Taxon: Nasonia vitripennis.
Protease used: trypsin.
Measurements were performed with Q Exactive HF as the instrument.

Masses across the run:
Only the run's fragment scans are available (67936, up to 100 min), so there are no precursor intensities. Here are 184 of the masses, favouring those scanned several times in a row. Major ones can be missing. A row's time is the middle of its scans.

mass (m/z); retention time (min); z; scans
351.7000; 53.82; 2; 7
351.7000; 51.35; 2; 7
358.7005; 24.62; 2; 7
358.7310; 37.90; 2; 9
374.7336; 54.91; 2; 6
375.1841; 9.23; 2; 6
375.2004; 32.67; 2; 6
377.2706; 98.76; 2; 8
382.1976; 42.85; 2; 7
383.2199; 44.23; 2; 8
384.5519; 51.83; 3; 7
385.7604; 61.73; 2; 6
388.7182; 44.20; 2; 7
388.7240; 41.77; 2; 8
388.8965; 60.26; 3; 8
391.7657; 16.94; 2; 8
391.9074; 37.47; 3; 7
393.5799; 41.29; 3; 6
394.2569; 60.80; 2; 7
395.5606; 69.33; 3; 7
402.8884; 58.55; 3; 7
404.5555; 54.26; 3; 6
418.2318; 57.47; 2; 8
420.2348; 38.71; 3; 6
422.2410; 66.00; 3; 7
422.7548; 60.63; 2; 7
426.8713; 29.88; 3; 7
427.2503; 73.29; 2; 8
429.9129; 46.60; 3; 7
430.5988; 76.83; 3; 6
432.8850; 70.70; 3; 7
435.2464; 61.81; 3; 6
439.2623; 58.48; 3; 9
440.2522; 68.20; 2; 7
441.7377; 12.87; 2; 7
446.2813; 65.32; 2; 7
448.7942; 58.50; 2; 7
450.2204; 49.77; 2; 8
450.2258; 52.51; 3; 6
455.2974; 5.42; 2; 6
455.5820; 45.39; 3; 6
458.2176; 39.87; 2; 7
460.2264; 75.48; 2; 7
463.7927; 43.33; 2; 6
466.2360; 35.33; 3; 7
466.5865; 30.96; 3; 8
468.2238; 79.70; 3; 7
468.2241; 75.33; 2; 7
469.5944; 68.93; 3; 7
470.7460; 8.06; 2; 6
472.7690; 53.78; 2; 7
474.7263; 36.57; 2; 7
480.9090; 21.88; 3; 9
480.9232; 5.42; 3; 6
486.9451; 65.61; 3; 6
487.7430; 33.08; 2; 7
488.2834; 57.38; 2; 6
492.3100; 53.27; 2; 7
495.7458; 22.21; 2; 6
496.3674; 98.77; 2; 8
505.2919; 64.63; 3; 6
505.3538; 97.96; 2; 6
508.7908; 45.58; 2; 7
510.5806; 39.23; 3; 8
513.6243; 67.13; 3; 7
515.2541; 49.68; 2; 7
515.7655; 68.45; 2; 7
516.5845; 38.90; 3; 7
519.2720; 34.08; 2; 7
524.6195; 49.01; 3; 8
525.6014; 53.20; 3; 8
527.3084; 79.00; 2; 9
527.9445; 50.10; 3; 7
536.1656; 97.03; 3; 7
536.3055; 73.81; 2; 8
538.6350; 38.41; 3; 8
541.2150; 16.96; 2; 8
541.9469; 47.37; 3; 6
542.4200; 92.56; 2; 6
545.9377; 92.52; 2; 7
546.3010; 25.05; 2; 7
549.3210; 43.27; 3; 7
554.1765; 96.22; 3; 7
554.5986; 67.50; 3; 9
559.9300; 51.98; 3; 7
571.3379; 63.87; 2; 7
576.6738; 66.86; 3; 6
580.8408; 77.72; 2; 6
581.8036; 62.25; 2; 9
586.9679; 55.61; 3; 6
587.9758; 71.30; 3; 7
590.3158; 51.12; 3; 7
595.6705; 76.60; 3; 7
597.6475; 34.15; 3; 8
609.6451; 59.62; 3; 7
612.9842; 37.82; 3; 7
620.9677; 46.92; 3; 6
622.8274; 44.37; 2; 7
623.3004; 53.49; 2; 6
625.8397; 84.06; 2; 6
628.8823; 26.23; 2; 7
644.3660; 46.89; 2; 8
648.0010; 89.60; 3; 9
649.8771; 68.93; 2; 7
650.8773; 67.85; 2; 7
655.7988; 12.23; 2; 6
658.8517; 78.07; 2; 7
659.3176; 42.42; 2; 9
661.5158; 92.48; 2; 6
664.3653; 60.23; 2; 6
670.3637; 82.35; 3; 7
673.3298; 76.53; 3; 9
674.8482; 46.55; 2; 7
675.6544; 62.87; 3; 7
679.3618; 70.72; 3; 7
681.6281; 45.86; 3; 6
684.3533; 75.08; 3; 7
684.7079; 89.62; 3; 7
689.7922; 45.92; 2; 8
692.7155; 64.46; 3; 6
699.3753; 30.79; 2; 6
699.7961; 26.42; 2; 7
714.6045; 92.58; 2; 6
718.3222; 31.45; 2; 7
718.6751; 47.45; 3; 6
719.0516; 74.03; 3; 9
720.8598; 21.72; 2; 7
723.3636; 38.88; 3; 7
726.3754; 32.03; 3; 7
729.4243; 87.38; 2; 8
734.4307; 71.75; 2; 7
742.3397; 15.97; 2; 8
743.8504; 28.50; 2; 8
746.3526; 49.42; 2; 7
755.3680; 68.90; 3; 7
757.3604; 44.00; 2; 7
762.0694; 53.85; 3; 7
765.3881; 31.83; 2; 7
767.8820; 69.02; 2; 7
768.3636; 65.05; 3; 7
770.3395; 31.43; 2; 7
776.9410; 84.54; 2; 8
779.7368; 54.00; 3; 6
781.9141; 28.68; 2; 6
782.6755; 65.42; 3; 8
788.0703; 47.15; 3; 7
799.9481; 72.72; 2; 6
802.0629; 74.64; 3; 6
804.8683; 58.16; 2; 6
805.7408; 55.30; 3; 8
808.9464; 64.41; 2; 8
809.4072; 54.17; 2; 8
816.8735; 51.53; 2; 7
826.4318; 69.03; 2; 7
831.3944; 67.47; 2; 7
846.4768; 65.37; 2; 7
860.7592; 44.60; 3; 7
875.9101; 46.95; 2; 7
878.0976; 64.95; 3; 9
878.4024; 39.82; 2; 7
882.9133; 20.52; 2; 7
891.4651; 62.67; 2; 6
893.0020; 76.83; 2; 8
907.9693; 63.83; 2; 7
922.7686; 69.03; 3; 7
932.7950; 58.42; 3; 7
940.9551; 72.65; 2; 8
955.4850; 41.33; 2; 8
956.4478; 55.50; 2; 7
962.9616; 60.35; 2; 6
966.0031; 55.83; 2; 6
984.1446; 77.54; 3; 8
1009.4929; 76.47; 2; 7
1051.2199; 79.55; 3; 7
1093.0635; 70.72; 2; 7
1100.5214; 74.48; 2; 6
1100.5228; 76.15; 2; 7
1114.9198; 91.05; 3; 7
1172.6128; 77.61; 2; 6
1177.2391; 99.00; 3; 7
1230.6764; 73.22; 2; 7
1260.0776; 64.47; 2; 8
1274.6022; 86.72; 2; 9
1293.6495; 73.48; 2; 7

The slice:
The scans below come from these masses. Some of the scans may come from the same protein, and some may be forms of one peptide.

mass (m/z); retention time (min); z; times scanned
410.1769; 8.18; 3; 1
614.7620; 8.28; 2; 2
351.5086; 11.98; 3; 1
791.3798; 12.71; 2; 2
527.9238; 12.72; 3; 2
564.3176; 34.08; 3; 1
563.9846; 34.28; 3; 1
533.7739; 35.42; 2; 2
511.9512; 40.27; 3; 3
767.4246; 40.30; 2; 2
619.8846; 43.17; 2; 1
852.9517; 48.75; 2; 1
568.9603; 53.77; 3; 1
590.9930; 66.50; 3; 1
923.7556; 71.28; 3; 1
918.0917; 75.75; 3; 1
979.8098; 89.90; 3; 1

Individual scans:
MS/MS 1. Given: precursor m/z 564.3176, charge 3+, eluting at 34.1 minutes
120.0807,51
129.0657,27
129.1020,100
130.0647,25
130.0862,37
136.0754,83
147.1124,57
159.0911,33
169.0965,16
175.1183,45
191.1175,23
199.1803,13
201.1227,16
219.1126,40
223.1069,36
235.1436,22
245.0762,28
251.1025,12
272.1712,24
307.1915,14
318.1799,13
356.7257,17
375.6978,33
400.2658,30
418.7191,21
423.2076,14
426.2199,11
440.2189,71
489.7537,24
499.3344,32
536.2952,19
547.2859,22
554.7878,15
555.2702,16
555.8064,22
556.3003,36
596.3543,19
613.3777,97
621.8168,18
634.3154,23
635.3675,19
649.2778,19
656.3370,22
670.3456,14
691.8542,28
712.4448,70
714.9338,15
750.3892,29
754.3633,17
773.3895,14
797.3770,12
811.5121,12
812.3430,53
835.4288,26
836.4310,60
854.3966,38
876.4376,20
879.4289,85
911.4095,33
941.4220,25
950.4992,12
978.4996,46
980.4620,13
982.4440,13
Best hit: RHELVDEVVNVKPR via the M+1 peak
Estimated confidence: 99%
Ion assignments: 175.12 [y(1)+] | 272.17 [y(2)+] | 400.27 [y(3)+] | 499.33 [y(4)+] | 613.38 [y(5)+] | 307.19 [y(5)++] | 712.44 [y(6)+] | 356.73 [y(6)++] | 811.51 [y(7)+] | 423.21 [b(3)+] | 536.30 [b(4)+] | 635.37 [b(5)+] | 750.39 [b(6)+] | 375.70 [b(6)++] | 879.43 [b(7)+] | 440.22 [b(7)++] | 978.50 [b(8)+] | 489.75 [b(8)++] | 596.35 [y(5)-NH3+] | 950.50 [a(8)+]

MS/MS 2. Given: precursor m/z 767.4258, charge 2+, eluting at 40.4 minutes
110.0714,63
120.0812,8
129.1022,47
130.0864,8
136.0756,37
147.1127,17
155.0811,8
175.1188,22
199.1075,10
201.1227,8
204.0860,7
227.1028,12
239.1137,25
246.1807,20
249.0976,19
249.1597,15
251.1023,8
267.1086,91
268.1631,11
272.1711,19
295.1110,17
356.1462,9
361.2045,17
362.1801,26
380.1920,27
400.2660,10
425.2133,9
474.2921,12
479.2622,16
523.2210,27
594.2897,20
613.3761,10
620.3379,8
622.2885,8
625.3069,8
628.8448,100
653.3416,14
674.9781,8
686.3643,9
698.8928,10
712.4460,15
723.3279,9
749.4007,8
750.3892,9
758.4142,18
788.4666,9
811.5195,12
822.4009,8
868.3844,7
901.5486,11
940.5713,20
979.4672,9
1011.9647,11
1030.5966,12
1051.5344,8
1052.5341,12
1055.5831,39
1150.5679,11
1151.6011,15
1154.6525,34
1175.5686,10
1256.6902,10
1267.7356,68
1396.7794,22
Best hit: HELVDEVVNVKPR
Estimated confidence: 99%
Ion assignments: 175.12 [y(1)+] | 272.17 [y(2)+] | 400.27 [y(3)+] | 613.38 [y(5)+] | 712.45 [y(6)+] | 811.52 [y(7)+] | 1055.58 [y(9)+] | 1154.65 [y(10)+] | 1267.74 [y(11)+] | 1396.78 [y(12)+] | 698.89 [y(12)++] | 267.11 [b(2)+] | 380.19 [b(3)+] | 479.26 [b(4)+] | 594.29 [b(5)+] | 723.33 [b(6)+] | 822.40 [b(7)+] | 249.10 [b(2)-H2O+] | 362.18 [b(3)-H2O+] | 239.11 [a(2)+] | 758.41 [prec-H2O++] | 110.07 [imm(H)]

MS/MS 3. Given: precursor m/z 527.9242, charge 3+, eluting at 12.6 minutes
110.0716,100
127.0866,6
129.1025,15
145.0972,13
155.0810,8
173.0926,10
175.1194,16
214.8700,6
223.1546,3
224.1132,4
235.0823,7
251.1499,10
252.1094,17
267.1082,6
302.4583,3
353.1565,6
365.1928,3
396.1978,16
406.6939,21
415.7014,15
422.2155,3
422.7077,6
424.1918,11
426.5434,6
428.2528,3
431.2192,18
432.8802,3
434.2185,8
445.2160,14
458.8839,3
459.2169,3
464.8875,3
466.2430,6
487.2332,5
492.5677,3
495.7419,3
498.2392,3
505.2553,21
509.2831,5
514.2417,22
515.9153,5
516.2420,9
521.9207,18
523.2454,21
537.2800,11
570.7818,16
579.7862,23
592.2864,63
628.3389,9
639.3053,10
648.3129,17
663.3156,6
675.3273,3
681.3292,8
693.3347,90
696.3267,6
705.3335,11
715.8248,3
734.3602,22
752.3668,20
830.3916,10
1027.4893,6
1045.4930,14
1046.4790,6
Best hit: ATNHLGSAHTSAC[Carbamidomethyl]VR
Estimated confidence: 99%
Ion assignments: 175.12 [y(1)+] | 434.22 [y(3)+] | 505.26 [y(4)+] | 592.29 [y(5)+] | 693.33 [y(6)+] | 830.39 [y(7)+] | 415.70 [y(7)++] | 1045.49 [y(10)+] | 523.25 [y(10)++] | 579.79 [y(11)++] | 648.31 [y(12)++] | 705.33 [y(13)++] | 173.09 [b(2)+] | 424.19 [b(4)+] | 537.28 [b(5)+] | 681.33 [b(7)+] | 752.37 [b(8)+] | 445.22 [b(9)++] | 495.74 [b(10)++] | 675.33 [y(6)-H2O+] | 406.69 [y(7)-H2O++] | 514.24 [y(10)-H2O++] | 570.78 [y(11)-H2O++] | 639.31 [y(12)-H2O++] | 696.33 [y(13)-H2O++] | 155.08 [b(2)-H2O+] | 663.32 [b(7)-H2O+] | 734.36 [b(8)-H2O+] | 487.23 [b(10)-NH3++] | 145.10 [a(2)+] | 396.20 [a(4)+] | 509.28 [a(5)+] | 521.92 [prec-H2O+++] | 223.15 [int(HL-CO)] | 224.11 [int(NH-CO)] | 251.15 [int(HL)] | 252.11 [int(NH)] | 353.16 [int(TNH)] | 365.19 [int(NHL)] | 422.22 [int(NHLG)] | 466.24 [int(TNHL)] | 110.07 [imm(H)]

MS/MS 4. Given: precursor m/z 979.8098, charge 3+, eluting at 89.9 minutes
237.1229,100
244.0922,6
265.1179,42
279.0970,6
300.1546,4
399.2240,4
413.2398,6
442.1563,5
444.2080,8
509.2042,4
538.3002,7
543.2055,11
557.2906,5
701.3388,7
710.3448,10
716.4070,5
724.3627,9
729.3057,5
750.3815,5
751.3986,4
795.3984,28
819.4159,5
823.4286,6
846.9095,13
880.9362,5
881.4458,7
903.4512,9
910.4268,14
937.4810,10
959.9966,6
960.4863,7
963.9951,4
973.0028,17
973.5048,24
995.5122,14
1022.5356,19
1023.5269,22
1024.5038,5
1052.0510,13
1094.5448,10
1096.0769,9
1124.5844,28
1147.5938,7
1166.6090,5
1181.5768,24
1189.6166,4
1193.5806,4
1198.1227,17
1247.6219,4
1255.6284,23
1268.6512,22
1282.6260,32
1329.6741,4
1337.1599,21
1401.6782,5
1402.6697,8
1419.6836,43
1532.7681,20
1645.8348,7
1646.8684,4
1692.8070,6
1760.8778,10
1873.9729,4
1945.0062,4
Best hit: TYYDFGFVALDIIHTSALDAGEYTVR
Estimated confidence: 90%
Ion assignments: 538.30 [y(4)+] | 724.36 [y(6)+] | 795.40 [y(7)+] | 910.43 [y(8)+] | 1094.54 [y(10)+] | 1181.58 [y(11)+] | 1282.63 [y(12)+] | 1419.68 [y(13)+] | 710.34 [y(13)++] | 1532.77 [y(14)+] | 1645.83 [y(15)+] | 823.43 [y(15)++] | 1760.88 [y(16)+] | 880.94 [y(16)++] | 1873.97 [y(17)+] | 937.48 [y(17)++] | 1945.01 [y(18)+] | 973.00 [y(18)++] | 1022.54 [y(19)++] | 1096.08 [y(20)++] | 1124.58 [y(21)++] | 1198.12 [y(22)++] | 1255.63 [y(23)++] | 1337.16 [y(24)++] | 265.12 [b(2)+] | 543.21 [b(4)+] | 1401.68 [y(13)-H2O+] | 1402.67 [y(13)-NH3+] | 701.34 [y(13)-H2O++] | 964.00 [y(18)-H2O++] | 237.12 [a(2)+] | 244.09 [int(DAG)] | 279.10 [int(YD)] | 300.15 [int(ALD)] | 399.22 [int(VALD)] | 413.24 [int(ALDI)] | 881.45 [y(16)++ 13C] | 973.50 [y(18)++ 13C]

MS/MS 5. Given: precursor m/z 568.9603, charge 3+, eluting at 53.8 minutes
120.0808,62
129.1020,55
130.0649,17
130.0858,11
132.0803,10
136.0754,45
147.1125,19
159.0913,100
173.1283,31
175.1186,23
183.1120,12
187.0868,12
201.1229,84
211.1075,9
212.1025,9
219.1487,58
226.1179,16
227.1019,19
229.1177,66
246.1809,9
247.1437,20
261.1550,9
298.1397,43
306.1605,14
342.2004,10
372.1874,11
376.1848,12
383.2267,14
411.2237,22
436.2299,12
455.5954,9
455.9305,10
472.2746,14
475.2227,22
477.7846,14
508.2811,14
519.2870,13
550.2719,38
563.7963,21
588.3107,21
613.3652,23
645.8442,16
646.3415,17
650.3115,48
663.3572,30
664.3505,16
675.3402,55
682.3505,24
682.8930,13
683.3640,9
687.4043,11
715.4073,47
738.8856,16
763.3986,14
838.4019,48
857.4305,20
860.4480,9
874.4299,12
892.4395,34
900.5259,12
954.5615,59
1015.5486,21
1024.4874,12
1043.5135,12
Best hit: VEWFQN[Deamidated]GKPVTVGSR
Estimated confidence: 99%
Ion assignments: 175.12 [y(1)+] | 519.29 [y(5)+] | 715.41 [y(7)+] | 900.53 [y(9)+] | 1015.55 [y(10)+] | 508.28 [y(10)++] | 645.84 [y(12)++] | 738.89 [y(13)++] | 229.12 [b(2)+] | 563.80 [y(11)-NH3++] | 211.11 [b(2)-H2O+] | 201.12 [a(2)+] | 120.08 [imm(F)] | 159.09 [imm(W)] | 646.34 [y(12)++ 13C]

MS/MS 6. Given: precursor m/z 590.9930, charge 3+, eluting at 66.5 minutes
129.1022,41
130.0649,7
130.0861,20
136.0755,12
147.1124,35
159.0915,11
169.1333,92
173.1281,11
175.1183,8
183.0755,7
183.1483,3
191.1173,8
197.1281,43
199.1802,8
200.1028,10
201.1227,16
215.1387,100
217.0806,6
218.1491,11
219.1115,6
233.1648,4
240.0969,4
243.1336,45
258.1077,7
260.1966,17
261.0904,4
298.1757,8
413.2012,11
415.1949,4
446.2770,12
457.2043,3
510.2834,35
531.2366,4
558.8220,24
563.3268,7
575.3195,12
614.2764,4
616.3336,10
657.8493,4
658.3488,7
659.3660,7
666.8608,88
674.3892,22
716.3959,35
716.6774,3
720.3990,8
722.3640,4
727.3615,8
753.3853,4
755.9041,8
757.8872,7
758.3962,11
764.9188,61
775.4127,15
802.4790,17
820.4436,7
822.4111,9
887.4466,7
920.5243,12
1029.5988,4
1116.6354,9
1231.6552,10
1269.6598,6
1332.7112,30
Best hit: LEPVTDSNLKVEWLK
Estimated confidence: 99%
Ion assignments: 147.11 [y(1)+] | 260.20 [y(2)+] | 446.28 [y(3)+] | 575.32 [y(4)+] | 674.39 [y(5)+] | 802.48 [y(6)+] | 1029.60 [y(8)+] | 1116.64 [y(9)+] | 558.82 [y(9)++] | 1231.66 [y(10)+] | 616.33 [y(10)++] | 1332.71 [y(11)+] | 666.86 [y(11)++] | 716.40 [y(12)++] | 764.92 [y(13)++] | 510.28 [y(13)+++] | 243.13 [b(2)+] | 129.10 [y(1)-H2O+] | 130.09 [y(1)-NH3+] | 657.85 [y(11)-H2O++] | 658.35 [y(11)-NH3++] | 755.90 [y(13)-H2O++] | 820.44 [y(14)-H2O++] | 215.14 [a(2)+] | 169.13 [int(PV-CO)] | 173.13 [int(VT-CO)] | 197.13 [int(PV)] | 201.12 [int(VT)] | 217.08 [int(TD)] | 298.18 [int(PVT)] | 413.20 [int(PVTD)] | 415.19 [int(VEW)] | 614.28 [int(PVTDSN)] | 159.09 [imm(W)]

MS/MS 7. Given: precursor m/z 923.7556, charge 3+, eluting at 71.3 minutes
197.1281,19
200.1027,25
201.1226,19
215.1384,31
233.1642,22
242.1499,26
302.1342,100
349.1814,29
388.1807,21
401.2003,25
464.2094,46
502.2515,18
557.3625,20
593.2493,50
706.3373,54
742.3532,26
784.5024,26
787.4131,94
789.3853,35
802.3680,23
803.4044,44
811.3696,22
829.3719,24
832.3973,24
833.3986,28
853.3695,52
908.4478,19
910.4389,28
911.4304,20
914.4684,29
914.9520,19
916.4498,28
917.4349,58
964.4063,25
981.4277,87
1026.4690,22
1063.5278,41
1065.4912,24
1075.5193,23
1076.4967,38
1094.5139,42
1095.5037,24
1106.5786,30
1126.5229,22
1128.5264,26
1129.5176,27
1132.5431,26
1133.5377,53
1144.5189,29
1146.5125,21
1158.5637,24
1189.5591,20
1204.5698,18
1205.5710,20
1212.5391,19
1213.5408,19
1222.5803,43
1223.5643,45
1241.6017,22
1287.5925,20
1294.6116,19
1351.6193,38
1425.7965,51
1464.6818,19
Best hit: SDVVTDTQNEQSLEQIQM[Oxidation]LEDSSR via the M+1 peak
Estimated confidence: 85%
Could also be: SDVVTDTQN[Deamidated]EQSLEQIQM[Oxidation]LEDSSR - 10%
A deamidated peptide is hard to tell from a heavier isotope of the unmodified one.
Ion assignments for the leading candidate: 349.18 [y(3)+] | 464.21 [y(4)+] | 593.25 [y(5)+] | 706.34 [y(6)+] | 853.37 [y(7)+] | 981.43 [y(8)+] | 1094.51 [y(9)+] | 1222.58 [y(10)+] | 1351.62 [y(11)+] | 1464.68 [y(12)+] | 1076.50 [y(18)++] | 302.13 [b(3)+] | 401.20 [b(4)+] | 502.25 [b(5)+] | 964.41 [y(8)-NH3+] | 1204.57 [y(10)-H2O+] | 829.37 [b(8)-NH3+] | 917.43 [prec-H2O+++] | 1205.57 [y(10)-H2O+ 13C]

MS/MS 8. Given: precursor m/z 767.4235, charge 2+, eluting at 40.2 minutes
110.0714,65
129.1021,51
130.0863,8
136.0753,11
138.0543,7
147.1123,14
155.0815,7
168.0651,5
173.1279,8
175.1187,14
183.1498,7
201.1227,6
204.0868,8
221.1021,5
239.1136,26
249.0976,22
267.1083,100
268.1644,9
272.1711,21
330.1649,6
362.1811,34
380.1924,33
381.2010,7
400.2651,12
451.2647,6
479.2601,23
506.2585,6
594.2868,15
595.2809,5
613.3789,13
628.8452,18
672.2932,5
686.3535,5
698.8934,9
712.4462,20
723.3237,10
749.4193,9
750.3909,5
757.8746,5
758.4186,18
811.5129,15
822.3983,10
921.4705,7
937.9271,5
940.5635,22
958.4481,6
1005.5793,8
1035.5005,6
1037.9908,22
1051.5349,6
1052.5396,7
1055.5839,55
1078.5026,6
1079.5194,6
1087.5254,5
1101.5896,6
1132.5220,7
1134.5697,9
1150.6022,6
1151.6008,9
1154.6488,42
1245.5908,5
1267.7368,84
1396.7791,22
The same precursor as scan 2 and at about the same time. Shared peaks include that scan's y(5)+, y(6)+, y(7)+, y(9)+, y(10)+, y(11)+, y(12)+ and y(12)++.
Best hit: HELVDEVVNVKPR
Estimated confidence: 99%
Ion assignments: 175.12 [y(1)+] | 272.17 [y(2)+] | 400.27 [y(3)+] | 613.38 [y(5)+] | 712.45 [y(6)+] | 811.51 [y(7)+] | 940.56 [y(8)+] | 1055.58 [y(9)+] | 1154.65 [y(10)+] | 1267.74 [y(11)+] | 1396.78 [y(12)+] | 698.89 [y(12)++] | 267.11 [b(2)+] | 380.19 [b(3)+] | 479.26 [b(4)+] | 594.29 [b(5)+] | 723.32 [b(6)+] | 822.40 [b(7)+] | 921.47 [b(8)+] | 1035.50 [b(9)+] | 1134.57 [b(10)+] | 249.10 [b(2)-H2O+] | 362.18 [b(3)-H2O+] | 239.11 [a(2)+] | 451.26 [a(4)+] | 758.42 [prec-H2O++] | 110.07 [imm(H)]

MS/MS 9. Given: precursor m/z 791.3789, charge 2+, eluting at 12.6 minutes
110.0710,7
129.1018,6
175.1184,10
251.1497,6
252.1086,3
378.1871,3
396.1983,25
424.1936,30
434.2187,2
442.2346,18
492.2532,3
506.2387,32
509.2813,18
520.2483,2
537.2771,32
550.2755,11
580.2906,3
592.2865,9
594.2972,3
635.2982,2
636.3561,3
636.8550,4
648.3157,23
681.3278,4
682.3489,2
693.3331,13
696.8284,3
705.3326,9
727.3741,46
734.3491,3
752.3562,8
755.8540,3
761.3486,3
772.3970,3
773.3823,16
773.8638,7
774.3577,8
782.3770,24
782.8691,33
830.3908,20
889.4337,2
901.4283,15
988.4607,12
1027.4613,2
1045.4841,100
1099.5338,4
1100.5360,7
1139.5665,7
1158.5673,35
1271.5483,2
The same neutral mass as scan 3, in a different charge state and at about the same time. Shared peaks include scan 3's y(1)+, y(3)+, y(5)+, y(6)+, y(7)+, y(10)+, y(12)++ and y(13)++.
Best hit: ATNHLGSAHTSAC[Carbamidomethyl]VR
Estimated confidence: 99%
Ion assignments: 175.12 [y(1)+] | 434.22 [y(3)+] | 592.29 [y(5)+] | 693.33 [y(6)+] | 830.39 [y(7)+] | 901.43 [y(8)+] | 988.46 [y(9)+] | 1045.48 [y(10)+] | 1158.57 [y(11)+] | 648.32 [y(12)++] | 705.33 [y(13)++] | 755.85 [y(14)++] | 424.19 [b(4)+] | 537.28 [b(5)+] | 594.30 [b(6)+] | 681.33 [b(7)+] | 889.43 [b(9)+] | 1027.46 [y(10)-H2O+] | 696.83 [y(13)-NH3++] | 520.25 [b(5)-NH3+] | 734.35 [b(8)-H2O+] | 396.20 [a(4)+] | 509.28 [a(5)+] | 782.38 [prec-H2O++] | 782.87 [prec-NH3++] | 251.15 [int(HL)] | 252.11 [int(NH)] | 110.07 [imm(H)]

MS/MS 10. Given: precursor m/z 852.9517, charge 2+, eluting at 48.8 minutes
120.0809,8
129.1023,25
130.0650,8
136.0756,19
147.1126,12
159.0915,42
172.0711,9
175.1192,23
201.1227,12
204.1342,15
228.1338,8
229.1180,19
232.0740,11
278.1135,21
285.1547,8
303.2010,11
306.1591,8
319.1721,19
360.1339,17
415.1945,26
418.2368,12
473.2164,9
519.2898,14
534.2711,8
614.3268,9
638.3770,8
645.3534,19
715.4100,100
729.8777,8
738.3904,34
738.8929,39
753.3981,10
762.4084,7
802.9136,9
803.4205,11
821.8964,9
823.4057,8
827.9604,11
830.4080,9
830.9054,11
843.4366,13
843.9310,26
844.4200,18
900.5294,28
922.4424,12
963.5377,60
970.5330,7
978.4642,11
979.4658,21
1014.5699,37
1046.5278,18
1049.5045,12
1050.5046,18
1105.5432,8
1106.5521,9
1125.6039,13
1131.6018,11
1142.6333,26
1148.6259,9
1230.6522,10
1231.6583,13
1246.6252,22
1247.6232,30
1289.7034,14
Best hit: VEWFQNGKPVTVGSR via the M+1 peak
Estimated confidence: 99%
Ion assignments: 175.12 [y(1)+] | 319.17 [y(3)+] | 418.24 [y(4)+] | 519.29 [y(5)+] | 715.41 [y(7)+] | 900.53 [y(9)+] | 1014.57 [y(10)+] | 1142.63 [y(11)+] | 1289.70 [y(12)+] | 645.35 [y(12)++] | 738.39 [y(13)++] | 802.91 [y(14)++] | 229.12 [b(2)+] | 415.19 [b(3)+] | 1125.60 [y(11)-NH3+] | 729.88 [y(13)-NH3++] | 201.12 [a(2)+] | 843.44 [prec-H2O++] | 843.93 [prec-NH3++] | 172.07 [int(NG)] | 120.08 [imm(F)] | 159.09 [imm(W)] | 738.89 [y(13)++ 13C] | 803.42 [y(14)++ 13C]

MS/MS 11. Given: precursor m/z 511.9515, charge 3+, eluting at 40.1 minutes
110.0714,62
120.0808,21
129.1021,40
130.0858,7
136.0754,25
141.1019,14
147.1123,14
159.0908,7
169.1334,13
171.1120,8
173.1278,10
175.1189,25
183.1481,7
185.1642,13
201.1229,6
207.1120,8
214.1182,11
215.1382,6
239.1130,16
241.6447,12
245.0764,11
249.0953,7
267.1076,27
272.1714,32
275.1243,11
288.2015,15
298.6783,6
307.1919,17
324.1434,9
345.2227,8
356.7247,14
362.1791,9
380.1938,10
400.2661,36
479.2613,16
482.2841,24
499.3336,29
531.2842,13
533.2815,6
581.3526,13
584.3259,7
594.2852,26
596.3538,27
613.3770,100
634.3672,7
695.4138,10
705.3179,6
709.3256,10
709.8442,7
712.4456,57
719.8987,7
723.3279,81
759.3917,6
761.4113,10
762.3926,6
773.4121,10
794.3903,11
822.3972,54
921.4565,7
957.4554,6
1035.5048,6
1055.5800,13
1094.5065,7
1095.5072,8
Same neutral mass as scan 8, at another charge and at about the same time. The peaks in common include scan 8's b(8)+, b(9)+, y(1)+, y(2)+, y(3)+, y(5)+, y(6)+ and y(9)+.
Best hit: HELVDEVVNVKPR
Estimated confidence: 99%
Ion assignments: 175.12 [y(1)+] | 272.17 [y(2)+] | 400.27 [y(3)+] | 499.33 [y(4)+] | 613.38 [y(5)+] | 307.19 [y(5)++] | 712.45 [y(6)+] | 356.72 [y(6)++] | 1055.58 [y(9)+] | 634.37 [y(11)++] | 267.11 [b(2)+] | 380.19 [b(3)+] | 479.26 [b(4)+] | 594.29 [b(5)+] | 723.33 [b(6)+] | 822.40 [b(7)+] | 921.46 [b(8)+] | 1035.50 [b(9)+] | 596.35 [y(5)-NH3+] | 298.68 [y(5)-NH3++] | 695.41 [y(6)-NH3+] | 249.10 [b(2)-H2O+] | 362.18 [b(3)-H2O+] | 705.32 [b(6)-H2O+] | 239.11 [a(2)+] | 214.12 [int(VN)] | 245.08 [int(DE)] | 110.07 [imm(H)]

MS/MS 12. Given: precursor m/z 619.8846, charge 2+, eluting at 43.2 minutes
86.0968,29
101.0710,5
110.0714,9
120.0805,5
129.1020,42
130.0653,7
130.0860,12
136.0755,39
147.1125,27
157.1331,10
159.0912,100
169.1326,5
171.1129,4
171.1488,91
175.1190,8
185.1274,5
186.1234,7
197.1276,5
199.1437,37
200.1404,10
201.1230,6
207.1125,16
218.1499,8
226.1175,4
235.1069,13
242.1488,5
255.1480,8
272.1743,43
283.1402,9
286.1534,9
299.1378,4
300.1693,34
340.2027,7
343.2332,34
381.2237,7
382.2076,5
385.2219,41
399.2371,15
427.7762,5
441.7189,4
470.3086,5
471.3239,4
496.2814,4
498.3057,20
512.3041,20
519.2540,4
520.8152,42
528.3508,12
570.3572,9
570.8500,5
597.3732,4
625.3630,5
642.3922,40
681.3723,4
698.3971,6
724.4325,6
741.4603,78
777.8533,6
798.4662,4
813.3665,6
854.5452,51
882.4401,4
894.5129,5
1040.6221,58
Best hit: VVWLVNGKPVK
Estimated confidence: 99%
Ion assignments: 147.11 [y(1)+] | 343.23 [y(3)+] | 471.32 [y(4)+] | 528.35 [y(5)+] | 642.39 [y(6)+] | 741.46 [y(7)+] | 854.55 [y(8)+] | 427.78 [y(8)++] | 1040.62 [y(9)+] | 520.82 [y(9)++] | 199.14 [b(2)+] | 385.22 [b(3)+] | 498.31 [b(4)+] | 597.37 [b(5)+] | 129.10 [y(1)-H2O+] | 130.09 [y(1)-NH3+] | 625.36 [y(6)-NH3+] | 724.43 [y(7)-NH3+] | 512.30 [y(9)-NH3++] | 171.15 [a(2)+] | 470.31 [a(4)+] | 169.13 [int(PV-CO)] | 186.12 [int(GK)] | 197.13 [int(PV)] | 272.17 [int(WL-CO)] | 286.15 [int(VW)] | 300.17 [int(WL)] | 399.24 [int(VWL)] | 86.10 [imm(L/I)] | 159.09 [imm(W)]

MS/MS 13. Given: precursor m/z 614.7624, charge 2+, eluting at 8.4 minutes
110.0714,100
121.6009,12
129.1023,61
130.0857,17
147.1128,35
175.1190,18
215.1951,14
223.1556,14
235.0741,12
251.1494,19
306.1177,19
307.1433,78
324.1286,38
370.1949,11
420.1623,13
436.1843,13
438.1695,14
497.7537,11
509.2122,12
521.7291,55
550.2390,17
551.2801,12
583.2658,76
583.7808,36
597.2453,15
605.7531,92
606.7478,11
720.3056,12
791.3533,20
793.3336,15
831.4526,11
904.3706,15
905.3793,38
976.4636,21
Best hit: EGHNAHFEC[Carbamidomethyl]K
Estimated confidence: 99%
Ion assignments: 147.11 [y(1)+] | 307.14 [y(2)+] | 436.18 [y(3)+] | 720.31 [y(5)+] | 791.35 [y(6)+] | 905.38 [y(7)+] | 521.73 [y(8)++] | 550.24 [y(9)++] | 324.13 [b(3)+] | 438.17 [b(4)+] | 509.21 [b(5)+] | 793.33 [b(7)+] | 129.10 [y(1)-H2O+] | 130.09 [y(1)-NH3+] | 306.12 [b(3)-H2O+] | 420.16 [b(4)-H2O+] | 904.37 [b(8)-H2O+] | 605.75 [prec-H2O++] | 110.07 [imm(H)]

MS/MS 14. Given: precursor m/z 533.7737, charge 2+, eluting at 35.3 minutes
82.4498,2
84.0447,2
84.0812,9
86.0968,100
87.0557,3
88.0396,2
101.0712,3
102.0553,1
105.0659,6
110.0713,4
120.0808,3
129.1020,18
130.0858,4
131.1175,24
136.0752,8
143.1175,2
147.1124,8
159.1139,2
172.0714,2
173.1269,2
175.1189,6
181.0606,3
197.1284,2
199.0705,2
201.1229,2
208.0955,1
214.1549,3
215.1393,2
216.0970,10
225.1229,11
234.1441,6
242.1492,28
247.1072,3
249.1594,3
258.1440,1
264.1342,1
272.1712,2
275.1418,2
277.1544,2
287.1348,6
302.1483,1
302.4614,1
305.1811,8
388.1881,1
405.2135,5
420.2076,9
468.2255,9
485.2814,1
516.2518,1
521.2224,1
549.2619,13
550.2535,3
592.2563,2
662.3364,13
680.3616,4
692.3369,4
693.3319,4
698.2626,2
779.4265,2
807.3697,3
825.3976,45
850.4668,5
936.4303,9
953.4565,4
Best hit: IQYLEDASK
Estimated confidence: 99%
Ion assignments: 147.11 [y(1)+] | 234.14 [y(2)+] | 305.18 [y(3)+] | 420.21 [y(4)+] | 662.34 [y(6)+] | 825.40 [y(7)+] | 953.46 [y(8)+] | 242.15 [b(2)+] | 405.21 [b(3)+] | 129.10 [y(1)-H2O+] | 130.09 [y(1)-NH3+] | 936.43 [y(8)-NH3+] | 468.23 [y(8)-H2O++] | 225.12 [b(2)-NH3+] | 388.19 [b(3)-NH3+] | 214.15 [a(2)+] | 249.16 [int(YL-CO)] | 277.15 [int(YL)] | 521.22 [int(YLED)] | 84.04 [imm(E-H2O)] | 84.08 [imm(K-NH3)] | 86.10 [imm(L/I)] | 88.04 [imm(D)] | 101.07 [imm(Q)] | 102.06 [imm(E)] | 136.08 [imm(Y)]

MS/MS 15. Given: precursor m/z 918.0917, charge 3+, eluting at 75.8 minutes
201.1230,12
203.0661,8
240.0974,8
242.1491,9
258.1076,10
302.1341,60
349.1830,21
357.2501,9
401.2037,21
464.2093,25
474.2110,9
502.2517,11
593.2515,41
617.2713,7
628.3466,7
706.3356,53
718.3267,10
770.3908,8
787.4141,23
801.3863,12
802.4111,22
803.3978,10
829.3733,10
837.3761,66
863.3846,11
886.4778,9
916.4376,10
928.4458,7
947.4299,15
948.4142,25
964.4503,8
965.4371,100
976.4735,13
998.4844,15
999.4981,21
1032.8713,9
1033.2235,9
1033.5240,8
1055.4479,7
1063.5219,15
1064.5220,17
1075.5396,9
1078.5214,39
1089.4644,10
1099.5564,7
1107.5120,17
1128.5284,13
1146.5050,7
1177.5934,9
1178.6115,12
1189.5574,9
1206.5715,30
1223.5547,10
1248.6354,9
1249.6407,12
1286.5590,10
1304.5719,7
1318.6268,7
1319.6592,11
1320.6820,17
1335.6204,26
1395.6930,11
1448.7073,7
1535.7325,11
Best hit: SDVVTDTQNEQSLEQIQMLEDSSR
Estimated confidence: 99%
Ion assignments: 349.18 [y(3)+] | 464.21 [y(4)+] | 593.25 [y(5)+] | 706.34 [y(6)+] | 837.38 [y(7)+] | 965.44 [y(8)+] | 1078.52 [y(9)+] | 1206.57 [y(10)+] | 1335.62 [y(11)+] | 1448.71 [y(12)+] | 1535.73 [y(13)+] | 203.07 [b(2)+] | 302.13 [b(3)+] | 401.20 [b(4)+] | 502.25 [b(5)+] | 617.27 [b(6)+] | 718.33 [b(7)+] | 1089.46 [b(10)+] | 1304.57 [b(12)+] | 947.43 [y(8)-H2O+] | 948.41 [y(8)-NH3+] | 474.21 [y(8)-H2O++] | 1189.56 [y(10)-NH3+] | 1286.56 [b(12)-H2O+] | 201.12 [int(VT)] | 240.10 [int(EQ-H2O)] | 242.15 [int(QI)] | 258.11 [int(EQ)]

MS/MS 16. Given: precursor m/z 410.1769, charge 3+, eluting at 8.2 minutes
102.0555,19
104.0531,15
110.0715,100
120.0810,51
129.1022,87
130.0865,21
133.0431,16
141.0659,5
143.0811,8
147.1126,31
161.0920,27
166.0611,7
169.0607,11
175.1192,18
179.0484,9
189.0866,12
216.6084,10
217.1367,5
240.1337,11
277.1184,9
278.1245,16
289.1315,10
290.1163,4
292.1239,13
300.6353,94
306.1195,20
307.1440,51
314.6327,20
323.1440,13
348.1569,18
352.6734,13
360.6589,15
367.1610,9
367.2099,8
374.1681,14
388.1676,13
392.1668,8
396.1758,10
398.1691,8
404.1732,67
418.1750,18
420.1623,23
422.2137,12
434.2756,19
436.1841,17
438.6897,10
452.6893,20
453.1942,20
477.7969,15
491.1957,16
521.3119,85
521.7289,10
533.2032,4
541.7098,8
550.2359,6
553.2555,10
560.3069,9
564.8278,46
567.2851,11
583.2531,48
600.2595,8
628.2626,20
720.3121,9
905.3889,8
The same neutral mass as scan 13, in a different charge state and at about the same time. The peaks in common include scan 13's y(1)+, y(2)+, y(3)+, y(5)+, y(7)+, y(8)++ and y(9)++.
Best hit: EGHNAHFEC[Carbamidomethyl]K
Estimated confidence: 99%
Ion assignments: 147.11 [y(1)+] | 307.14 [y(2)+] | 436.18 [y(3)+] | 583.25 [y(4)+] | 720.31 [y(5)+] | 360.66 [y(5)++] | 396.18 [y(6)++] | 905.39 [y(7)+] | 453.19 [y(7)++] | 521.73 [y(8)++] | 348.16 [y(8)+++] | 550.24 [y(9)++] | 367.16 [y(9)+++] | 541.71 [b(9)++] | 129.10 [y(1)-H2O+] | 130.09 [y(1)-NH3+] | 289.13 [y(2)-H2O+] | 290.12 [y(2)-NH3+] | 418.18 [y(3)-H2O+] | 169.06 [b(2)-H2O+] | 306.12 [b(3)-H2O+] | 420.16 [b(4)-H2O+] | 491.20 [b(5)-H2O+] | 628.26 [b(6)-H2O+] | 314.63 [b(6)-H2O++] | 388.17 [b(7)-H2O++] | 452.69 [b(8)-H2O++] | 102.06 [a(1)+] | 404.17 [prec-H2O+++] | 277.12 [int(FE)] | 323.14 [int(HNA)] | 110.07 [imm(H)] | 120.08 [imm(F)] | 133.04 [imm(C(cam))]

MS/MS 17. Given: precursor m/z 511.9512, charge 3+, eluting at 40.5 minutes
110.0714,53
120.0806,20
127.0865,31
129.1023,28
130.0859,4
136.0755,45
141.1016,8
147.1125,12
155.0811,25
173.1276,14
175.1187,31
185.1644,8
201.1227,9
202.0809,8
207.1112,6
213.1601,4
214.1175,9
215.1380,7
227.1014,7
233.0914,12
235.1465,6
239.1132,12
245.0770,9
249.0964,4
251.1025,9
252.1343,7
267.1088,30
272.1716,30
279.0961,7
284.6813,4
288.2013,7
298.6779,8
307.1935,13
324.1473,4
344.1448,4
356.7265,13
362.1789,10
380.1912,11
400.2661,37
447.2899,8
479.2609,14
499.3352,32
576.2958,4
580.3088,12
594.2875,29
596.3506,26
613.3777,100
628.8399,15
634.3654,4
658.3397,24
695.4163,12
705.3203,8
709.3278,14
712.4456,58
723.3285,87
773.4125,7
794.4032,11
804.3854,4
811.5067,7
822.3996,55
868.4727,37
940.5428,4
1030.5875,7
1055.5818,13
Same neutral mass as scan 8, in a different charge state and at about the same time. The peaks in common include scan 8's b(7)+, y(1)+, y(2)+, y(3)+, y(5)+, y(6)+, y(7)+ and y(9)+.
Best hit: HELVDEVVNVKPR
Estimated confidence: 99%
Ion assignments: 175.12 [y(1)+] | 272.17 [y(2)+] | 400.27 [y(3)+] | 499.34 [y(4)+] | 613.38 [y(5)+] | 307.19 [y(5)++] | 712.45 [y(6)+] | 356.73 [y(6)++] | 811.51 [y(7)+] | 1055.58 [y(9)+] | 634.37 [y(11)++] | 267.11 [b(2)+] | 380.19 [b(3)+] | 479.26 [b(4)+] | 594.29 [b(5)+] | 723.33 [b(6)+] | 822.40 [b(7)+] | 596.35 [y(5)-NH3+] | 298.68 [y(5)-NH3++] | 695.42 [y(6)-NH3+] | 249.10 [b(2)-H2O+] | 362.18 [b(3)-H2O+] | 705.32 [b(6)-H2O+] | 804.39 [b(7)-H2O+] | 239.11 [a(2)+] | 794.40 [a(7)+] | 185.16 [int(LV-CO)] | 213.16 [int(LV)] | 214.12 [int(VN)] | 245.08 [int(DE)] | 344.14 [int(VDE)] | 110.07 [imm(H)]

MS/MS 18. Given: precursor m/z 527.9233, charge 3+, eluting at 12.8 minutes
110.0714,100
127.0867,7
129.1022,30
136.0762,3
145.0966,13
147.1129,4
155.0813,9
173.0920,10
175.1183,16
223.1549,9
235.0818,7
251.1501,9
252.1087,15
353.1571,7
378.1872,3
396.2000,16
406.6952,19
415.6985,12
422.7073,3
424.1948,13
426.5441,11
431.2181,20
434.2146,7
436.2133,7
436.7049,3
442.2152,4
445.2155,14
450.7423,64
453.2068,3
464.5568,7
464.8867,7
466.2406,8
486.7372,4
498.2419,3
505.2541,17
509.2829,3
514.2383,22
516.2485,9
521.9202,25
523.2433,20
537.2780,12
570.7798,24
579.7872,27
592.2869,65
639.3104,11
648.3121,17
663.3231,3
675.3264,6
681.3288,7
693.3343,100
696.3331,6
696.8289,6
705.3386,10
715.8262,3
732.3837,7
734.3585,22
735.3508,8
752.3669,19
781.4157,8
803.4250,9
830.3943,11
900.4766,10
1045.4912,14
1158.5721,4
Same precursor as scan 3 and at about the same time. The peaks in common include that scan's y(6)+, y(7)+, y(7)++, y(10)+, y(10)++, y(11)++, y(12)++ and y(13)++.
Best hit: ATNHLGSAHTSAC[Carbamidomethyl]VR
Estimated confidence: 99%
Ion assignments: 175.12 [y(1)+] | 434.21 [y(3)+] | 505.25 [y(4)+] | 592.29 [y(5)+] | 693.33 [y(6)+] | 830.39 [y(7)+] | 415.70 [y(7)++] | 1045.49 [y(10)+] | 523.24 [y(10)++] | 1158.57 [y(11)+] | 579.79 [y(11)++] | 648.31 [y(12)++] | 705.34 [y(13)++] | 173.09 [b(2)+] | 424.19 [b(4)+] | 537.28 [b(5)+] | 681.33 [b(7)+] | 752.37 [b(8)+] | 445.22 [b(9)++] | 675.33 [y(6)-H2O+] | 406.70 [y(7)-H2O++] | 442.22 [y(8)-H2O++] | 514.24 [y(10)-H2O++] | 570.78 [y(11)-H2O++] | 639.31 [y(12)-H2O++] | 696.33 [y(13)-H2O++] | 696.83 [y(13)-NH3++] | 155.08 [b(2)-H2O+] | 663.32 [b(7)-H2O+] | 734.36 [b(8)-H2O+] | 735.35 [b(8)-NH3+] | 436.21 [b(9)-H2O++] | 436.70 [b(9)-NH3++] | 486.74 [b(10)-H2O++] | 145.10 [a(2)+] | 396.20 [a(4)+] | 509.28 [a(5)+] | 521.92 [prec-H2O+++] | 223.15 [int(HL-CO)] | 251.15 [int(HL)] | 252.11 [int(NH)] | 353.16 [int(TNH)] | 466.24 [int(TNHL)] | 110.07 [imm(H)]

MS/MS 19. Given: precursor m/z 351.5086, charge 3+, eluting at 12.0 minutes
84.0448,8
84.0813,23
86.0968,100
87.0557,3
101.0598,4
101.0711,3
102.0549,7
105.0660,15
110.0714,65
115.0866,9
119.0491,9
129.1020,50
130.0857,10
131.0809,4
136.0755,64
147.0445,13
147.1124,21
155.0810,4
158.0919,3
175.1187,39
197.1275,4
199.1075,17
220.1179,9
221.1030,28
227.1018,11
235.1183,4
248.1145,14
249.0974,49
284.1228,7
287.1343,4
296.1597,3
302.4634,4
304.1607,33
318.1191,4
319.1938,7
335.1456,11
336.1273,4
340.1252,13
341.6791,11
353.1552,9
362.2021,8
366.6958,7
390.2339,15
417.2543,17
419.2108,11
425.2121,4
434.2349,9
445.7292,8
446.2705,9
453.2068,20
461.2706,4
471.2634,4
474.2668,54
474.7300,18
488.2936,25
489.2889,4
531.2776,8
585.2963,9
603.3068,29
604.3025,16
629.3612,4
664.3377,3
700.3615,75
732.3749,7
Best hit: SQHPEGLER
Estimated confidence: 99%
Ion assignments: 175.12 [y(1)+] | 304.16 [y(2)+] | 474.27 [y(4)+] | 603.31 [y(5)+] | 700.36 [y(6)+] | 419.21 [y(7)++] | 353.16 [b(3)+] | 158.09 [y(1)-NH3+] | 287.13 [y(2)-NH3+] | 585.30 [y(5)-H2O+] | 341.68 [y(6)-H2O++] | 474.73 [y(8)-NH3++] | 335.15 [b(3)-H2O+] | 336.13 [b(3)-NH3+] | 199.11 [int(PE-CO)] | 227.10 [int(PE)] | 235.12 [int(HP)] | 284.12 [int(PEG)] | 84.04 [imm(E-H2O)] | 86.10 [imm(L/I)] | 101.07 [imm(Q)] | 102.05 [imm(E)] | 110.07 [imm(H)]

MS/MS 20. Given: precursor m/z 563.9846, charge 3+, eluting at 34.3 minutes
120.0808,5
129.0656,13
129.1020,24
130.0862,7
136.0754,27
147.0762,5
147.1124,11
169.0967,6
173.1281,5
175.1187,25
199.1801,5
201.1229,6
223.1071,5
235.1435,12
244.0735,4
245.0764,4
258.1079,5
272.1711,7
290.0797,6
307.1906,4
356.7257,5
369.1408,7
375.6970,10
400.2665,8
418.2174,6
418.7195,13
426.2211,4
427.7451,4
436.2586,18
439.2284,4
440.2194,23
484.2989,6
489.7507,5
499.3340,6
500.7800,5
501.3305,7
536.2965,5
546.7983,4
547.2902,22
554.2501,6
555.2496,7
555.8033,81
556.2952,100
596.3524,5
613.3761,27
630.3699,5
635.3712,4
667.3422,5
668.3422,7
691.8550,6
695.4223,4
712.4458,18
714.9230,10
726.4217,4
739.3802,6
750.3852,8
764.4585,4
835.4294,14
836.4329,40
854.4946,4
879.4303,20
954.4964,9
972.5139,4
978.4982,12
Compared with scan 2, the neutral mass is about 156.09 Da heavier. The peaks in common include scan 2's y(1)+, y(2)+, y(3)+, y(5)+ and y(6)+. Shifted by that mass: scan 2's b(3)+ to 536.30 (b(4)+ here), b(5)+ to 750.39 (b(6)+ here), b(6)+ to 879.43 (b(7)+ here), b(7)+ to 978.50 (b(8)+ here).
Best hit: RHELVDEVVNVKPR
Estimated confidence: 99%
Ion assignments: 175.12 [y(1)+] | 272.17 [y(2)+] | 400.27 [y(3)+] | 499.33 [y(4)+] | 613.38 [y(5)+] | 307.19 [y(5)++] | 712.45 [y(6)+] | 356.73 [y(6)++] | 536.30 [b(4)+] | 750.39 [b(6)+] | 375.70 [b(6)++] | 879.43 [b(7)+] | 440.22 [b(7)++] | 978.50 [b(8)+] | 489.75 [b(8)++] | 596.35 [y(5)-NH3+] | 695.42 [y(6)-NH3+]

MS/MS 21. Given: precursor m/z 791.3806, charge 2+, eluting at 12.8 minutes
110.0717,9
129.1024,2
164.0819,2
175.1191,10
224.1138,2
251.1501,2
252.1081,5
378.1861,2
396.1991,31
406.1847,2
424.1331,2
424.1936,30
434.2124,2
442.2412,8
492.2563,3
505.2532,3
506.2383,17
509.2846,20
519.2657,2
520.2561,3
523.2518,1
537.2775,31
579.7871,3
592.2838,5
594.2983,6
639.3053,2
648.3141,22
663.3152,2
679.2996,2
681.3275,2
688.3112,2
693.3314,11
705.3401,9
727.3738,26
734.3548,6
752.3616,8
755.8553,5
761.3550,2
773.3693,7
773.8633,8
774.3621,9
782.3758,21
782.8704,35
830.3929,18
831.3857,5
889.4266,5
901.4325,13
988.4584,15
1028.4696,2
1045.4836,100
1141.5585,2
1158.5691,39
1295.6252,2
Same neutral mass as scan 18, at another charge and at about the same time. The peaks in common include scan 18's y(6)+, y(7)+, y(10)+, y(10)++, y(11)+, y(11)++, y(12)++ and y(13)++.
Best hit: ATNHLGSAHTSAC[Carbamidomethyl]VR
Estimated confidence: 99%
Ion assignments: 175.12 [y(1)+] | 434.21 [y(3)+] | 505.25 [y(4)+] | 592.28 [y(5)+] | 693.33 [y(6)+] | 830.39 [y(7)+] | 901.43 [y(8)+] | 988.46 [y(9)+] | 1045.48 [y(10)+] | 523.25 [y(10)++] | 1158.57 [y(11)+] | 579.79 [y(11)++] | 1295.63 [y(12)+] | 648.31 [y(12)++] | 705.34 [y(13)++] | 755.86 [y(14)++] | 424.19 [b(4)+] | 537.28 [b(5)+] | 594.30 [b(6)+] | 681.33 [b(7)+] | 752.36 [b(8)+] | 889.43 [b(9)+] | 1028.47 [y(10)-NH3+] | 1141.56 [y(11)-NH3+] | 639.31 [y(12)-H2O++] | 406.18 [b(4)-H2O+] | 519.27 [b(5)-H2O+] | 520.26 [b(5)-NH3+] | 663.32 [b(7)-H2O+] | 734.35 [b(8)-H2O+] | 396.20 [a(4)+] | 509.28 [a(5)+] | 782.38 [prec-H2O++] | 782.87 [prec-NH3++] | 224.11 [int(NH-CO)] | 251.15 [int(HL)] | 252.11 [int(NH)] | 110.07 [imm(H)]

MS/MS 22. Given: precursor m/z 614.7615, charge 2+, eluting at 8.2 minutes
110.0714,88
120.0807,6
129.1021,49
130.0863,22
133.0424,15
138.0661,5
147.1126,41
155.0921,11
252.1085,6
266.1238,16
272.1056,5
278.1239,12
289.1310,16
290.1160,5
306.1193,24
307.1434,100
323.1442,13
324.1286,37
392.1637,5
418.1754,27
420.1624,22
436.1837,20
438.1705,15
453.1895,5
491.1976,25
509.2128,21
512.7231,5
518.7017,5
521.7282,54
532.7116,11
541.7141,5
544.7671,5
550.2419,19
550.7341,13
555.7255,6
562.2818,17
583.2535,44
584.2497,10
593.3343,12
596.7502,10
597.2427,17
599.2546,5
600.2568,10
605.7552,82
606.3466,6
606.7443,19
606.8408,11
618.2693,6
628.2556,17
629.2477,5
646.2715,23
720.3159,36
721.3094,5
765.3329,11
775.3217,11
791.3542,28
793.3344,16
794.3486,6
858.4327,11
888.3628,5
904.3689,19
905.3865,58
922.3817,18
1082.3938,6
The same neutral mass as scan 16, in a different charge state and at about the same time. Recurring here: scan 16's y(1)+, y(2)+, y(3)+, y(4)+, y(5)+, y(7)+, y(8)++ and y(9)++.
Best hit: EGHNAHFEC[Carbamidomethyl]K
Estimated confidence: 99%
Ion assignments: 147.11 [y(1)+] | 307.14 [y(2)+] | 436.18 [y(3)+] | 583.25 [y(4)+] | 720.32 [y(5)+] | 791.35 [y(6)+] | 905.39 [y(7)+] | 521.73 [y(8)++] | 550.24 [y(9)++] | 324.13 [b(3)+] | 438.17 [b(4)+] | 509.21 [b(5)+] | 646.27 [b(6)+] | 793.33 [b(7)+] | 922.38 [b(8)+] | 1082.39 [b(9)+] | 541.71 [b(9)++] | 129.10 [y(1)-H2O+] | 130.09 [y(1)-NH3+] | 289.13 [y(2)-H2O+] | 290.12 [y(2)-NH3+] | 418.18 [y(3)-H2O+] | 888.36 [y(7)-NH3+] | 512.72 [y(8)-H2O++] | 306.12 [b(3)-H2O+] | 420.16 [b(4)-H2O+] | 491.20 [b(5)-H2O+] | 628.26 [b(6)-H2O+] | 629.25 [b(6)-NH3+] | 775.32 [b(7)-H2O+] | 904.37 [b(8)-H2O+] | 453.19 [b(8)-NH3++] | 532.71 [b(9)-H2O++] | 618.27 [a(6)+] | 605.76 [prec-H2O++] | 252.11 [int(HN)] | 323.14 [int(HNA)] | 110.07 [imm(H)] | 120.08 [imm(F)] | 133.04 [imm(C(cam))]

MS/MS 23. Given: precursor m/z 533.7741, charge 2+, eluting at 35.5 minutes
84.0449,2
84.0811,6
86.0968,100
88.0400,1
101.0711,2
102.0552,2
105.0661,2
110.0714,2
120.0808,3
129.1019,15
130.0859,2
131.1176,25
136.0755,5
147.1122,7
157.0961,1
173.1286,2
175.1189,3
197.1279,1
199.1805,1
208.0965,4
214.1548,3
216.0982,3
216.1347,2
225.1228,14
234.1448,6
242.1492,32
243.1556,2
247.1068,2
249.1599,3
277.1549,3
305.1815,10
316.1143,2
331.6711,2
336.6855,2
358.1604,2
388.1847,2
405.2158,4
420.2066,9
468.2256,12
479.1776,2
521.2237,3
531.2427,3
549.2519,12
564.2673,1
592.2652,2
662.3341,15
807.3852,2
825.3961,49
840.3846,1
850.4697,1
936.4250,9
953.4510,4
Same precursor as scan 14 and at about the same time. The peaks in common include scan 14's b(3)+, y(1)+, y(2)+, y(3)+, y(4)+, y(6)+, y(7)+ and y(8)+.
Best hit: IQYLEDASK
Estimated confidence: 99%
Ion assignments: 147.11 [y(1)+] | 234.14 [y(2)+] | 305.18 [y(3)+] | 420.21 [y(4)+] | 549.25 [y(5)+] | 662.33 [y(6)+] | 331.67 [y(6)++] | 825.40 [y(7)+] | 953.45 [y(8)+] | 242.15 [b(2)+] | 405.22 [b(3)+] | 129.10 [y(1)-H2O+] | 130.09 [y(1)-NH3+] | 216.13 [y(2)-H2O+] | 531.24 [y(5)-H2O+] | 807.39 [y(7)-H2O+] | 936.43 [y(8)-NH3+] | 468.23 [y(8)-H2O++] | 225.12 [b(2)-NH3+] | 388.18 [b(3)-NH3+] | 214.15 [a(2)+] | 249.16 [int(YL-CO)] | 277.15 [int(YL)] | 316.11 [int(EDA)] | 358.16 [int(LED)] | 521.22 [int(YLED)] | 84.04 [imm(E-H2O)] | 84.08 [imm(K-NH3)] | 86.10 [imm(L/I)] | 88.04 [imm(D)] | 101.07 [imm(Q)] | 102.06 [imm(E)] | 136.08 [imm(Y)]

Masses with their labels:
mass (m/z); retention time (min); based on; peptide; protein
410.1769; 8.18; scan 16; EGHNAHFEC[Carbamidomethyl]K; Titin (A0A7M7QQV0)
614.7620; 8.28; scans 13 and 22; EGHNAHFEC[Carbamidomethyl]K; Titin (A0A7M7QQV0)
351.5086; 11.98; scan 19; SQHPEGLER; Titin (A0A7M7QQV0)
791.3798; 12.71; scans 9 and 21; ATNHLGSAHTSAC[Carbamidomethyl]VR; Titin (A0A7M7QQV0)
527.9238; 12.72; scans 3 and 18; ATNHLGSAHTSAC[Carbamidomethyl]VR; Titin (A0A7M7QQV0)
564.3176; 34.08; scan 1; RHELVDEVVNVKPR via the M+1 peak; Titin (A0A7M7QQV0)
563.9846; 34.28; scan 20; RHELVDEVVNVKPR; Titin (A0A7M7QQV0)
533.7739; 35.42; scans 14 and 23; IQYLEDASK; Titin (A0A7M7QQV0)
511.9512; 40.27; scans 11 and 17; HELVDEVVNVKPR; Titin (A0A7M7QQV0)
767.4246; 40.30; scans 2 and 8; HELVDEVVNVKPR; Titin (A0A7M7QQV0)
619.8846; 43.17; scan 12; VVWLVNGKPVK; Titin (A0A7M7QQV0)
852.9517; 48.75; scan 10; VEWFQNGKPVTVGSR via the M+1 peak; Titin (A0A7M7QQV0)
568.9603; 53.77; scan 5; VEWFQN[Deamidated]GKPVTVGSR; Titin (A0A7M7QQV0)
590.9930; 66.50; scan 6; LEPVTDSNLKVEWLK; Titin (A0A7M7QQV0)
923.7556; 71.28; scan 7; SDVVTDTQNEQSLEQIQM[Oxidation]LEDSSR via the M+1 peak; Titin (A0A7M7QQV0)
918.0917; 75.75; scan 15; SDVVTDTQNEQSLEQIQMLEDSSR; Titin (A0A7M7QQV0)
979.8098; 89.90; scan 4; TYYDFGFVALDIIHTSALDAGEYTVR; Titin (A0A7M7QQV0)

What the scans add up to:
- Scans 1, 2, 3, 4, 5, 6, 7, 8, 9, 10, 11, 12, 13, 14, 15, 16, 17, 18, 19, 20, 21, 22 and 23: 11 peptides of Titin (A0A7M7QQV0). These scans cover residues 1181-1195, 1198-1238, 1243-1266, 1314-1324, 1382-1399, 1402-1415 and 1428-1452 of its 20151 residues.